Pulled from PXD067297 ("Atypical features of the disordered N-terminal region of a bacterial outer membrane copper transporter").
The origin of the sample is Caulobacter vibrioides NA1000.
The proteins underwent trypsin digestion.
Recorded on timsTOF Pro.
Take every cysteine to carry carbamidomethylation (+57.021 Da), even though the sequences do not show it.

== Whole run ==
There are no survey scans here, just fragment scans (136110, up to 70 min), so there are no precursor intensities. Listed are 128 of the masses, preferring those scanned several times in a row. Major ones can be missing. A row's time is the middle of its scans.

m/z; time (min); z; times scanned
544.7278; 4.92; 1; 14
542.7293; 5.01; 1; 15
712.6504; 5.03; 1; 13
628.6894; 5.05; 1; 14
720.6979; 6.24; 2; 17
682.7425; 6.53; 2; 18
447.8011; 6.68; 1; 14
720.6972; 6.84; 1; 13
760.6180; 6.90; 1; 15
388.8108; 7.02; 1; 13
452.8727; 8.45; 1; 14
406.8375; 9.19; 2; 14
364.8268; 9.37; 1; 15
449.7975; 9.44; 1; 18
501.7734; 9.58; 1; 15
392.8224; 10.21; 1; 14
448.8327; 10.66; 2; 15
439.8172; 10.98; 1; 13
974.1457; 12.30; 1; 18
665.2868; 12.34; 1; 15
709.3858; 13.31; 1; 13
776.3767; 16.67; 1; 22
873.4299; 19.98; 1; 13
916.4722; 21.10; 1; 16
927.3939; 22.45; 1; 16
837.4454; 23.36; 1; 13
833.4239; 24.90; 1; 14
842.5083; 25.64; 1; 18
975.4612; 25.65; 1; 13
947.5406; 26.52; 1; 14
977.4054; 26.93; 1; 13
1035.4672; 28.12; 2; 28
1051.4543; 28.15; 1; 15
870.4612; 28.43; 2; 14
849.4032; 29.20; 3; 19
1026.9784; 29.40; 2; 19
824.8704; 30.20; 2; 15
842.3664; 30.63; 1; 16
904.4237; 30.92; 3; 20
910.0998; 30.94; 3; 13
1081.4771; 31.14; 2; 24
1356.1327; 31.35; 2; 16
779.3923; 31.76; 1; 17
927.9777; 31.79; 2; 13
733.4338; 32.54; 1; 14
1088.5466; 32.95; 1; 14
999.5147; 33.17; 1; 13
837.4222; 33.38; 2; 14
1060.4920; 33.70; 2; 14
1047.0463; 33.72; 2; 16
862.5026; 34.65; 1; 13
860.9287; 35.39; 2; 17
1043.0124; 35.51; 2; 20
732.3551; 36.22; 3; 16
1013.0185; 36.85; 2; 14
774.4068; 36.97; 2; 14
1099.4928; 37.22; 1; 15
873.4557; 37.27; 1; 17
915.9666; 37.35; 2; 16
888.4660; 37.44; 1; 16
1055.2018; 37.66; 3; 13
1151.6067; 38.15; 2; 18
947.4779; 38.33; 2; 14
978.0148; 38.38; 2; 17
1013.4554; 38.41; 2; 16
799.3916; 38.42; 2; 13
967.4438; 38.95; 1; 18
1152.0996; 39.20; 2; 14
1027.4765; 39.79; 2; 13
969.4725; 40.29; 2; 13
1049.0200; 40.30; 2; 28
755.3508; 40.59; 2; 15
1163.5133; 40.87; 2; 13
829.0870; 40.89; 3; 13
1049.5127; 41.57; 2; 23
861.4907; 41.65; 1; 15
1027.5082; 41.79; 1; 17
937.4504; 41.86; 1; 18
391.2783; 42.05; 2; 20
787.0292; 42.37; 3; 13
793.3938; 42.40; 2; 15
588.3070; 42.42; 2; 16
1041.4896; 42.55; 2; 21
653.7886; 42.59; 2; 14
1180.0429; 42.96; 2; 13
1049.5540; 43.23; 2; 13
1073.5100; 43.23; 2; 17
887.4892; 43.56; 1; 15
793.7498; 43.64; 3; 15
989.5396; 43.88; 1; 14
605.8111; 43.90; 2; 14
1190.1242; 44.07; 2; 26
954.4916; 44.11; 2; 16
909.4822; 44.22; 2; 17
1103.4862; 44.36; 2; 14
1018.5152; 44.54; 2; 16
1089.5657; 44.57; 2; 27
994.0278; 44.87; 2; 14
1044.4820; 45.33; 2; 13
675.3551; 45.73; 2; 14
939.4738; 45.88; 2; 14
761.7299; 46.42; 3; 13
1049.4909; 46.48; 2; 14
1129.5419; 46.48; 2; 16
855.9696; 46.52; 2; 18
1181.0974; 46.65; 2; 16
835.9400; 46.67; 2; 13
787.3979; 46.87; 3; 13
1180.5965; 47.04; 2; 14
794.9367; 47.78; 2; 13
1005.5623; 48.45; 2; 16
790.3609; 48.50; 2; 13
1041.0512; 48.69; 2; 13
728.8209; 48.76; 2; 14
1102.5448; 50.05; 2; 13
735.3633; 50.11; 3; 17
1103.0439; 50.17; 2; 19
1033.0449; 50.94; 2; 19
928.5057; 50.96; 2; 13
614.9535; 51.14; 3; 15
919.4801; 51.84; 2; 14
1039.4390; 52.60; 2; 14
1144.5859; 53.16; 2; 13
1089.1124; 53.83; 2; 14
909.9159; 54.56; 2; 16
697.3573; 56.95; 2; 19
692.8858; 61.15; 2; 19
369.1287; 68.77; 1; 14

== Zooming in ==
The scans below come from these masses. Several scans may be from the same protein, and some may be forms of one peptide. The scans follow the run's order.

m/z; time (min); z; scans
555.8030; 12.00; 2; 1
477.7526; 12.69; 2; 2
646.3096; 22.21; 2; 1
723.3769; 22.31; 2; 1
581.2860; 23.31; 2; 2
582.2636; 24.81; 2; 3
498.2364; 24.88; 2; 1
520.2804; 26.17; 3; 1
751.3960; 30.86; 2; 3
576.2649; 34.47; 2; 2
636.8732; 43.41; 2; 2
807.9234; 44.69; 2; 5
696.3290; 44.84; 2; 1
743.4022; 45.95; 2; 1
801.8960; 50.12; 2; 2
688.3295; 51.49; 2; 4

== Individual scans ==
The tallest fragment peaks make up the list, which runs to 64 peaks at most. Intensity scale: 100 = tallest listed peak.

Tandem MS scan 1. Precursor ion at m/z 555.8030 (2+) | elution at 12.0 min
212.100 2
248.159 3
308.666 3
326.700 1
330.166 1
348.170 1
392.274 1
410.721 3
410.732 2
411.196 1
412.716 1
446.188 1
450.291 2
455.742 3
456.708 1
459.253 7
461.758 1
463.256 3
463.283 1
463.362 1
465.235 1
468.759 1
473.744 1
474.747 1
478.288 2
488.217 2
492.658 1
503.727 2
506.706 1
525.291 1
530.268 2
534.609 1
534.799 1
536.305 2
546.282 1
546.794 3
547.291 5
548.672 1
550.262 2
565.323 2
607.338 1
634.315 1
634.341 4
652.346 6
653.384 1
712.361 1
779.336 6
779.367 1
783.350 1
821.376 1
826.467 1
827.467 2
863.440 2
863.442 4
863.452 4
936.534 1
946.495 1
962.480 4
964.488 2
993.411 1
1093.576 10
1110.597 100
First choice: RAHLSSPNTK
Probability: 98%
Peak annotations: 248.159 = y2; 348.170 = b3-17; 450.291 = a4; 459.253 = y4; 473.744 = b9-18^2; 478.288 = b4; 546.282 = y5; 546.794 = p-18^2; 547.291 = p-17^2; 565.323 = b5; 634.341 = b6-18; 652.346 = b6; 863.452 = b8; 946.495 = b9-18; 964.488 = b9; 1110.597 = p

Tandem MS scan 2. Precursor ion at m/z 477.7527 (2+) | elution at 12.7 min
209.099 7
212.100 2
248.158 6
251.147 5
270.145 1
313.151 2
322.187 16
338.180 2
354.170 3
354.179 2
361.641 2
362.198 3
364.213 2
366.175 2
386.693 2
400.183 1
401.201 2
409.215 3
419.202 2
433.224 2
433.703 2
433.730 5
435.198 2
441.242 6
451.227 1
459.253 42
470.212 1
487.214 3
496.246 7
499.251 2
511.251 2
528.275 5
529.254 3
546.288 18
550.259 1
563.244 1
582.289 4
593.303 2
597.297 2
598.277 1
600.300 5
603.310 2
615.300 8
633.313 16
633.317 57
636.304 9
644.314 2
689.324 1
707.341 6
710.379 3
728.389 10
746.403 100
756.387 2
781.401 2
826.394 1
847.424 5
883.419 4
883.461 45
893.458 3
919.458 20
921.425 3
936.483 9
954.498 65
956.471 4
Relative to scan 1, this peptide measures about 156.10 Da lighter. The peaks in common include that scan's y2, y4 and y5. Moved by the same mass: that scan's b4 to 322.187 (b3 here), b5 to 409.215 (b4 here), b6 to 496.246 (b5 here), b8 to 707.341 (b7 here).
First choice: AHLSSPNTK
Probability: 99%
Peak annotations: 209.099 = b2; 212.100 = int PN; 248.158 = y2; 251.147 = int HL; 313.151 = int PNT; 322.187 = b3; 338.180 = int HLS; 354.179 = b7^2; 362.198 = y3; 400.183 = int SPNT; 409.215 = b4; 433.224 = y8-18^2; 433.730 = y8-17^2; 441.242 = y4-18; 459.253 = y4; 496.246 = b5; 528.275 = y5-18; 529.254 = y5-17; 546.288 = y5; 593.303 = b6; 615.300 = y6-18; 633.317 = y6; 689.324 = b7-18; 707.341 = b7; 728.389 = y7-18; 746.403 = y7; 883.461 = y8; 954.498 = p

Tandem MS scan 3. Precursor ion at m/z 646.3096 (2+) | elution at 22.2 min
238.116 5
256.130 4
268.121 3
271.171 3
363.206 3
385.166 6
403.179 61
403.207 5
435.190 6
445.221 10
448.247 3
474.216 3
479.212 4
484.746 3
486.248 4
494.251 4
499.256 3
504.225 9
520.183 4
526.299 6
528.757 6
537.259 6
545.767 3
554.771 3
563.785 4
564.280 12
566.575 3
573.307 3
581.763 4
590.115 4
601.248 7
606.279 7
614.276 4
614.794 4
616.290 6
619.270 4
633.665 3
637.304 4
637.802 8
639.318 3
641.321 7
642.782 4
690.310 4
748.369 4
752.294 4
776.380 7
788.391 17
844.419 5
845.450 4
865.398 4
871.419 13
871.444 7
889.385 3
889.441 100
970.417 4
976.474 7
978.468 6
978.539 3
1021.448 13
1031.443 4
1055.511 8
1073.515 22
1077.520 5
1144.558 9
First choice: KAAPASDFTPSAE
Probability: 99%
Peak annotations: 271.171 = b3; 385.166 = y4-18; 403.179 = y4; 445.221 = b9^2; 484.746 = b10-18^2; 504.225 = y5; 526.299 = b6; 528.757 = b11-17^2; 537.259 = b11^2; 563.785 = b12-18^2; 564.280 = b12-17^2; 619.270 = int PASDFT; 637.304 = p-18^2; 637.802 = p-17^2; 641.321 = b7; 788.391 = b8; 871.419 = b9-18; 889.441 = b9; 1021.448 = y10; 1055.511 = b11-18; 1073.515 = b11; 1144.558 = b12

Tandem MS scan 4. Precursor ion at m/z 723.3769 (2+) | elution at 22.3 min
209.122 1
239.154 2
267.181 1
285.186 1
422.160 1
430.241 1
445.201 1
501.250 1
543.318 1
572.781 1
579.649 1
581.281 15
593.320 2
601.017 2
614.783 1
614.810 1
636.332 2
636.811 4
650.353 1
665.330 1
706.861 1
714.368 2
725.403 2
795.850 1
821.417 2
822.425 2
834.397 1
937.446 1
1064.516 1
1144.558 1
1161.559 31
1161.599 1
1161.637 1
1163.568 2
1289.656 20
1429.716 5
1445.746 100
First choice: GVKPAGDNGSFLQR
Probability: 90%
Peak annotations: 267.181 = b3-18; 285.186 = b3; 572.781 = y11-17^2; 581.281 = y11^2; 636.332 = b13^2; 636.811 = y12-17^2; 650.353 = y5; 714.368 = p-18^2; 821.417 = y7; 1064.516 = y10; 1144.558 = y11-17; 1161.559 = y11; 1289.656 = y12; 1445.746 = p

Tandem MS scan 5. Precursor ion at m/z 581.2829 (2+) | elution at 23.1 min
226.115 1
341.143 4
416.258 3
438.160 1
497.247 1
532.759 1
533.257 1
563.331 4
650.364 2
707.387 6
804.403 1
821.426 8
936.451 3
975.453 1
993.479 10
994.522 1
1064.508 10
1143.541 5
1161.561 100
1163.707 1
Compared with scan 4, the neutral mass is about 284.19 Da lighter. Shared peaks include scan 4's y5, y7 and y10.
First choice: PAGDNGSFLQR
Probability: 99%
Peak annotations: 226.115 = b3; 341.143 = b4; 416.258 = y3; 438.160 = b5-17; 497.247 = y9^2; 532.759 = y10^2; 563.331 = y4; 650.364 = y5; 707.387 = y6; 804.403 = y7-17; 821.426 = y7; 936.451 = y8; 975.453 = y9-18; 993.479 = y9; 1064.508 = y10; 1161.561 = p

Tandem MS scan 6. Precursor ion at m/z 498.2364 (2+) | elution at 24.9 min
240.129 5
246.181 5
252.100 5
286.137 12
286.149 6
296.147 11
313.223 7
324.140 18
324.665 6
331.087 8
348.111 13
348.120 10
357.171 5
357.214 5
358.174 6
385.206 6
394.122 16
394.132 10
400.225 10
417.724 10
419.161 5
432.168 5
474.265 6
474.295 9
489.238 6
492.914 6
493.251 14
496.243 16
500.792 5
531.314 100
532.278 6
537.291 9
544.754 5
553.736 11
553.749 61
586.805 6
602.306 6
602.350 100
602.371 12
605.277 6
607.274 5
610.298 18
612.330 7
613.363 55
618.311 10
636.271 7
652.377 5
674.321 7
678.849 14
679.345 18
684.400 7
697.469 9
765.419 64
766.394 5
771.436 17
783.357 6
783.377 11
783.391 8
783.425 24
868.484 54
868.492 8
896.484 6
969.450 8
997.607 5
First choice: DDYAGLDVK
Probability: 99%
Peak annotations: 246.181 = y2; 286.137 = int GLD; 385.206 = int GLDV; 394.122 = b3; 474.295 = y4; 489.238 = p-18^2; 531.314 = y5; 602.350 = y6; 765.419 = y7

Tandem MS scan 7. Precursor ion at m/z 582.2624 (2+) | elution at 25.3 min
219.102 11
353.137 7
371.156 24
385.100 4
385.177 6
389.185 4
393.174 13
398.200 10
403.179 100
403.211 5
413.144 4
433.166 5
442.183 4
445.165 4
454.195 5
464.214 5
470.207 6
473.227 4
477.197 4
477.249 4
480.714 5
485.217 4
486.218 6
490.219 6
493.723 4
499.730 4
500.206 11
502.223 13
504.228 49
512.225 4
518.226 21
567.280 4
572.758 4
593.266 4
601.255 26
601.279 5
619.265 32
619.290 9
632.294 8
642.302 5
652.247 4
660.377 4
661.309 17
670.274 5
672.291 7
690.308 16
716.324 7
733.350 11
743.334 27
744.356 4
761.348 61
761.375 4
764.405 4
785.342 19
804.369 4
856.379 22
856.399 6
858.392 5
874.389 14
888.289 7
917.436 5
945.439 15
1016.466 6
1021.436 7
Against scan 3, this peptide measures about 128.09 Da lighter. Shared peaks include that scan's y4, y5 and y10. Shifted by that mass: that scan's b6 to 398.200 (b5 here), b9 to 761.348 (b8 here), b11 to 945.439 (b10 here), b12 to 1016.466 (b11 here).
First choice: AAPASDFTPSAE
Probability: 99%
Peak annotations: 371.156 = int PASD; 385.177 = y4-18; 398.200 = b5; 403.179 = y4; 486.218 = y5-18; 504.228 = y5; 619.265 = int PASDFT; 733.350 = a8; 743.334 = b8-18; 761.348 = b8; 858.392 = b9; 917.436 = a10; 945.439 = b10; 1016.466 = b11; 1021.436 = y10

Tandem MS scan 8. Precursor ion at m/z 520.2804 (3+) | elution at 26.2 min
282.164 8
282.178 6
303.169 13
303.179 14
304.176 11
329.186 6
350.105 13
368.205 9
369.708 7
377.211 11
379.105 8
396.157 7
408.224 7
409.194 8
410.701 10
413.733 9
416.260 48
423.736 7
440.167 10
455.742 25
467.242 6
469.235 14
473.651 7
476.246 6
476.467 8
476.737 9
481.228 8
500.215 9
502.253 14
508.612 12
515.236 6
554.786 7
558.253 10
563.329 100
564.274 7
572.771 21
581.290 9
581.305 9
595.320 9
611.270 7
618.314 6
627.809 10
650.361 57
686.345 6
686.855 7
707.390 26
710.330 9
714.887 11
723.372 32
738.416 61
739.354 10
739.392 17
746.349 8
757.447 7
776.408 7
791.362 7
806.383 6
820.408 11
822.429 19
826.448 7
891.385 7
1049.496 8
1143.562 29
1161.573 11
Relative to scan 4, the neutral mass is about 113.08 Da heavier. Recurring here: scan 4's y5, y11 and y11^2.
First choice: LGVKPAGDNGSFLQR
Probability: 99%
Peak annotations: 282.164 = y4^2; 303.179 = y2; 369.708 = b8^2; 416.260 = y3; 476.246 = int SFLQ; 563.329 = y4; 572.771 = y11-17^2; 581.290 = y11^2; 650.361 = y5; 686.345 = y13-17^2; 707.390 = y6; 723.372 = y14^2; 738.416 = b8; 1143.562 = b12; 1161.573 = y11

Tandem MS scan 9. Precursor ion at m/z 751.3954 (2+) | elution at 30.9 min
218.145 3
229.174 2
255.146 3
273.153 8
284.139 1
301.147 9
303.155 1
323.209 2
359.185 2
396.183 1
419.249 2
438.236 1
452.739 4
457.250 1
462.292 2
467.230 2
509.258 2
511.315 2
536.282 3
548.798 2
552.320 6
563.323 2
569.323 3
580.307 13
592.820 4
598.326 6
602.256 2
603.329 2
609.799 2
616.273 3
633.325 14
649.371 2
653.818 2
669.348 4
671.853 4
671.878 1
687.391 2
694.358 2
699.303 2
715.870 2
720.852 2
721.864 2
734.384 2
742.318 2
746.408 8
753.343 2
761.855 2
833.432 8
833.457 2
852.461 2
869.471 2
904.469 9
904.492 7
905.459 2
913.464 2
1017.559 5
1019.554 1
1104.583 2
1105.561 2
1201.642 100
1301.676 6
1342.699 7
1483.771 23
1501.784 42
First choice: AAGTPSLASLSQ[Deamidated]AGAAK
Probability: 85%
Peak annotations: 273.153 = a4; 301.147 = b4; 452.739 = y10^2; 467.230 = b6-18; 580.307 = b7-18; 592.820 = y13-17^2; 598.326 = b7; 633.325 = y7; 669.348 = b8; 671.853 = y15-17^2; 715.870 = y16^2; 746.408 = y8; 833.432 = y9; 869.471 = b10; 904.469 = y10; 1017.559 = y11; 1104.583 = y12; 1201.642 = y13; 1342.699 = y15-17; 1501.784 = p

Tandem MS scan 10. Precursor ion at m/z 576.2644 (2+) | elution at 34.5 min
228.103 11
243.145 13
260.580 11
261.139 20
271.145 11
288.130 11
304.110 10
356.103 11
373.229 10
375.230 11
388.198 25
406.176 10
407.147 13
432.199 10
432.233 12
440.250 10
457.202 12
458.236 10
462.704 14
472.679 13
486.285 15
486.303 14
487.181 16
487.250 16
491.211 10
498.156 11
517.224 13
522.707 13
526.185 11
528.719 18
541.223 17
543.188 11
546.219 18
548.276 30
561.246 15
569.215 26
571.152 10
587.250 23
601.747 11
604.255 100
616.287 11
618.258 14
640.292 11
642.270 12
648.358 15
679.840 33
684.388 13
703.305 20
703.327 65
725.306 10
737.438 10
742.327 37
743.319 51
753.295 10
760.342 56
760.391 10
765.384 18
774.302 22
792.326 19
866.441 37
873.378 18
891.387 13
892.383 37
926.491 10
First choice: SESSNVVGMIE
Probability: 95%
Peak annotations: 261.139 = y2; 304.110 = b3; 487.181 = b5-18; 548.276 = y5; 604.255 = b6; 703.327 = b7; 742.327 = b8-18; 743.319 = b8-17; 760.342 = b8; 873.378 = b9-18; 891.387 = b9

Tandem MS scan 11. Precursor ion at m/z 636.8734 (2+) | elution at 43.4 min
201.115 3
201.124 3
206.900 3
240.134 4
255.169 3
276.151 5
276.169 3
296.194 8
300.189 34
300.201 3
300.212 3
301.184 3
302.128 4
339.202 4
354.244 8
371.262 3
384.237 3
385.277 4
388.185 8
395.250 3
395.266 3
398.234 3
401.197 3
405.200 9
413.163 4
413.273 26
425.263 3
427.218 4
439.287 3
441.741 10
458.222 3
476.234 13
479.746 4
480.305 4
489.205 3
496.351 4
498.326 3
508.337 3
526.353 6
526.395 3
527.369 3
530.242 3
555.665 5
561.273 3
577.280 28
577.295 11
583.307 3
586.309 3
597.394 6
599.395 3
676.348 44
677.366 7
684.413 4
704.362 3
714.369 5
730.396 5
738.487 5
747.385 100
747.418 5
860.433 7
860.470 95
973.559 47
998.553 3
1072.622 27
First choice: SIVLLAVTAEEK
Probability: 99%
Peak annotations: 201.124 = b2; 276.151 = y2; 300.189 = b3; 385.277 = a4; 395.266 = b4-18; 405.200 = y3; 413.273 = b4; 458.222 = y4-18; 476.234 = y4; 526.353 = b5; 577.280 = y5; 597.394 = b6; 676.348 = y6; 747.385 = y7; 860.470 = y8; 973.559 = y9; 1072.622 = y10

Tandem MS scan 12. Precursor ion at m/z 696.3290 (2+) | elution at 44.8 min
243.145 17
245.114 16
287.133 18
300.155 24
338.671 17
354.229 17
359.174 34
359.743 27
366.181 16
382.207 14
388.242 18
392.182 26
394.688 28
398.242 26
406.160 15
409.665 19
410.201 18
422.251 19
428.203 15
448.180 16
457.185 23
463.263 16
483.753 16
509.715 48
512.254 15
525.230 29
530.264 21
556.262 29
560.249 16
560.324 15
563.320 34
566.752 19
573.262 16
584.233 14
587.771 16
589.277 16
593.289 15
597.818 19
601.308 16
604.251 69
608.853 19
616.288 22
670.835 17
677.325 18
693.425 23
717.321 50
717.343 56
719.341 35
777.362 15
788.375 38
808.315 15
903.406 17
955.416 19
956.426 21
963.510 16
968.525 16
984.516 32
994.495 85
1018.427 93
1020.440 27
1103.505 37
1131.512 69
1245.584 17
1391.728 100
First choice: THM[Oxidation]AFLADDLLE
Probability: 99%
Peak annotations: 300.155 = int LAD; 359.174 = b6^2; 394.688 = b7^2; 457.185 = b4; 509.715 = b9^2; 604.251 = b5; 717.343 = b6; 788.375 = b7; 903.406 = b8; 1018.427 = b9; 1131.512 = b10

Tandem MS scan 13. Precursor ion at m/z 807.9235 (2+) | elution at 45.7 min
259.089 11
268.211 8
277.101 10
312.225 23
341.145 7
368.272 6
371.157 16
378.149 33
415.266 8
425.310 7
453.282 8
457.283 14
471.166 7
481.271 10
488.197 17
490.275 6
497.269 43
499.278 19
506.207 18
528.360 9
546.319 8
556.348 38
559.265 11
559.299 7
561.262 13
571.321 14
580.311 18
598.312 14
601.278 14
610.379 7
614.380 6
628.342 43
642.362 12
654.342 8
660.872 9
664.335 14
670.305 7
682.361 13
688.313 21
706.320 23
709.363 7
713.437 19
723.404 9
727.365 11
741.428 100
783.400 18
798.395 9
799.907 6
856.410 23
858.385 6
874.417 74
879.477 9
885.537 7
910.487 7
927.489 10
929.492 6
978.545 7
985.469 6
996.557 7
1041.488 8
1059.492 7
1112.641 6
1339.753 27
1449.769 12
First choice: IVVMLGGAPASIQTEE
Probability: 99%
Peak annotations: 259.089 = y2-18; 277.101 = y2; 312.225 = b3; 378.149 = y3; 488.197 = y4-18; 497.269 = int PASIQ; 506.207 = y4; 556.348 = b5; 598.312 = int PASIQT; 601.278 = y5-18; 688.313 = y6-18; 706.320 = y6; 713.437 = a8; 741.428 = b8; 856.410 = y8-18; 874.417 = y8; 978.545 = b11-18; 996.557 = b11; 1041.488 = y11-18; 1059.492 = y11; 1449.769 = b15-18

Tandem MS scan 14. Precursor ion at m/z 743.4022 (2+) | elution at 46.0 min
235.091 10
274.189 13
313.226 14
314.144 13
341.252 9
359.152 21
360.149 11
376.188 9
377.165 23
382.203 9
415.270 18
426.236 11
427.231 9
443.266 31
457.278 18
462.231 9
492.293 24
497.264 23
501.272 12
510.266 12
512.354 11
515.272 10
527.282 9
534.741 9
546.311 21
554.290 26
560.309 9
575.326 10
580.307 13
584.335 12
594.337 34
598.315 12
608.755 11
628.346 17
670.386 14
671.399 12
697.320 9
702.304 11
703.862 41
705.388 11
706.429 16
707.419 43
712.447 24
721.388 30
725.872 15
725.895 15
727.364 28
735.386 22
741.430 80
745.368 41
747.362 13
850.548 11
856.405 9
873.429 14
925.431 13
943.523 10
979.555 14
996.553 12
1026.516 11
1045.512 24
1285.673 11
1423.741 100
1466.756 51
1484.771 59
Compared with scan 13, the neutral mass is about 129.04 Da lighter. Shared peaks include that scan's b8 and b11. Moved by the same mass: scan 13's y4 to 377.165 (y3 here), y8 to 745.368 (y7 here).
First choice: IVVMLGGAPASIQTE
Probability: 90%
Peak annotations: 359.152 = y3-18; 377.165 = y3; 415.270 = a4; 443.266 = b4; 598.315 = int PASIQT; 670.386 = b7; 727.364 = y7-18; 741.430 = b8; 745.368 = y7; 856.405 = y9-17; 873.429 = y9; 996.553 = b11; 1026.516 = y11-17

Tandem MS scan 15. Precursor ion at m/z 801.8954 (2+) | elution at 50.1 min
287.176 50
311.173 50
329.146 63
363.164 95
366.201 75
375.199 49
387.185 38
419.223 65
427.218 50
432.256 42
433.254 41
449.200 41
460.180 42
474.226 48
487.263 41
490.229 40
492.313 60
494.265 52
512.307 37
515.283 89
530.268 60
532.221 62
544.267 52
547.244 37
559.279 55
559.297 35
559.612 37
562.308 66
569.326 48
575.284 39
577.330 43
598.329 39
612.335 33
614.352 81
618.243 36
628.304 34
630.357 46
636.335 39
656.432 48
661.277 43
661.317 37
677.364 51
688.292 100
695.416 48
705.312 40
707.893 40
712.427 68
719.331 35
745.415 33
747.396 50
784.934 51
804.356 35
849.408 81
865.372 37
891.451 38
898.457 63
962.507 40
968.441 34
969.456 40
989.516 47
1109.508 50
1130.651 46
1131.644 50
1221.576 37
First choice: GYDIAANYVAAQYAL
Probability: 50%
Peak annotations: 366.201 = y3; 449.200 = b4; 494.265 = y4; 636.335 = y6; 688.292 = b7-17; 705.312 = b7; 898.457 = y8; 1109.508 = b11

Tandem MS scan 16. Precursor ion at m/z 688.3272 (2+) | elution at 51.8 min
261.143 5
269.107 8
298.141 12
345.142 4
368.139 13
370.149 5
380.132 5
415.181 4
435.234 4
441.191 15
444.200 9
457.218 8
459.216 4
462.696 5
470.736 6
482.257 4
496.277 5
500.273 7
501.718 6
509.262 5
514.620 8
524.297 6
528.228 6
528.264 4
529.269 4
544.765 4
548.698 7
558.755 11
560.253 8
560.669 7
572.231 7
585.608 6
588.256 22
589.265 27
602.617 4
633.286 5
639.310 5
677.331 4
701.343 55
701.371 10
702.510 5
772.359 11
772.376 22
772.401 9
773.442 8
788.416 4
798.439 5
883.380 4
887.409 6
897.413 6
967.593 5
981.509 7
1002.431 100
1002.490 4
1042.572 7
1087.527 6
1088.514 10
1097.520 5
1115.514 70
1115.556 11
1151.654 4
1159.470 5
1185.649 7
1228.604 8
Against scan 12, the neutral mass is about 16.00 Da lighter. Shifted by that mass: scan 12's b4 to 441.191, b5 to 588.256, b6 to 701.343, b7 to 772.376, b8 to 887.409.
First choice: THMAFLADDLLE
Probability: 99%
Peak annotations: 261.143 = y2; 269.107 = int HM; 370.149 = b3; 415.181 = int LADD; 441.191 = b4; 444.200 = b8^2; 501.718 = b9^2; 588.256 = b5; 701.343 = b6; 772.376 = b7; 887.409 = b8; 1002.431 = b9; 1087.527 = a10; 1097.520 = b10-18; 1115.514 = b10; 1228.604 = b11

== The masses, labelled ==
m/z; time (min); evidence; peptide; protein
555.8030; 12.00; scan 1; RAHLSSPNTK; Aminopeptidase (A0A0H3CBT6)
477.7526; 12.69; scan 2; AHLSSPNTK; Aminopeptidase (A0A0H3CBT6)
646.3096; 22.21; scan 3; KAAPASDFTPSAE; Aminopeptidase (A0A0H3CBT6)
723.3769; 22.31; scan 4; GVKPAGDNGSFLQR; Aminopeptidase (A0A0H3CBT6)
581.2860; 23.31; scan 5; PAGDNGSFLQR; Aminopeptidase (A0A0H3CBT6)
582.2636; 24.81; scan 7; AAPASDFTPSAE; Aminopeptidase (A0A0H3CBT6)
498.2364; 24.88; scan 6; DDYAGLDVK; Aminopeptidase (A0A0H3CBT6)
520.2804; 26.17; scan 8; LGVKPAGDNGSFLQR; Aminopeptidase (A0A0H3CBT6)
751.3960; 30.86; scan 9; AAGTPSLASLSQ[Deamidated]AGAAK; Aminopeptidase (A0A0H3CBT6)
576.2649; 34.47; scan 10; SESSNVVGMIE; Aminopeptidase (A0A0H3CBT6)
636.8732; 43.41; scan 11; SIVLLAVTAEEK; Aminopeptidase (A0A0H3CBT6)
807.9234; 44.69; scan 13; IVVMLGGAPASIQTEE; Aminopeptidase (A0A0H3CBT6)
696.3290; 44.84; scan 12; THM[Oxidation]AFLADDLLE; Aminopeptidase (A0A0H3CBT6)
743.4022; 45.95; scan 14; IVVMLGGAPASIQTE; Aminopeptidase (A0A0H3CBT6)
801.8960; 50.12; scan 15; GYDIAANYVAAQYAL (only a guess); Aminopeptidase (A0A0H3CBT6), if the peptide is right
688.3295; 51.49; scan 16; THMAFLADDLLE; Aminopeptidase (A0A0H3CBT6)

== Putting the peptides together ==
- Scans 1, 2, 3, 4, 5, 6, 7, 8, 9, 10, 11, 12, 13, 14 and 16: 14 peptides of Aminopeptidase (CCNA_02933, A0A0H3CBT6). These scans cover residues 42-54, 58-69, 92-106, 170-178, 181-206, 257-273, 316-326 and 390-401 of its 571 residues. Scan 15 may belong here too.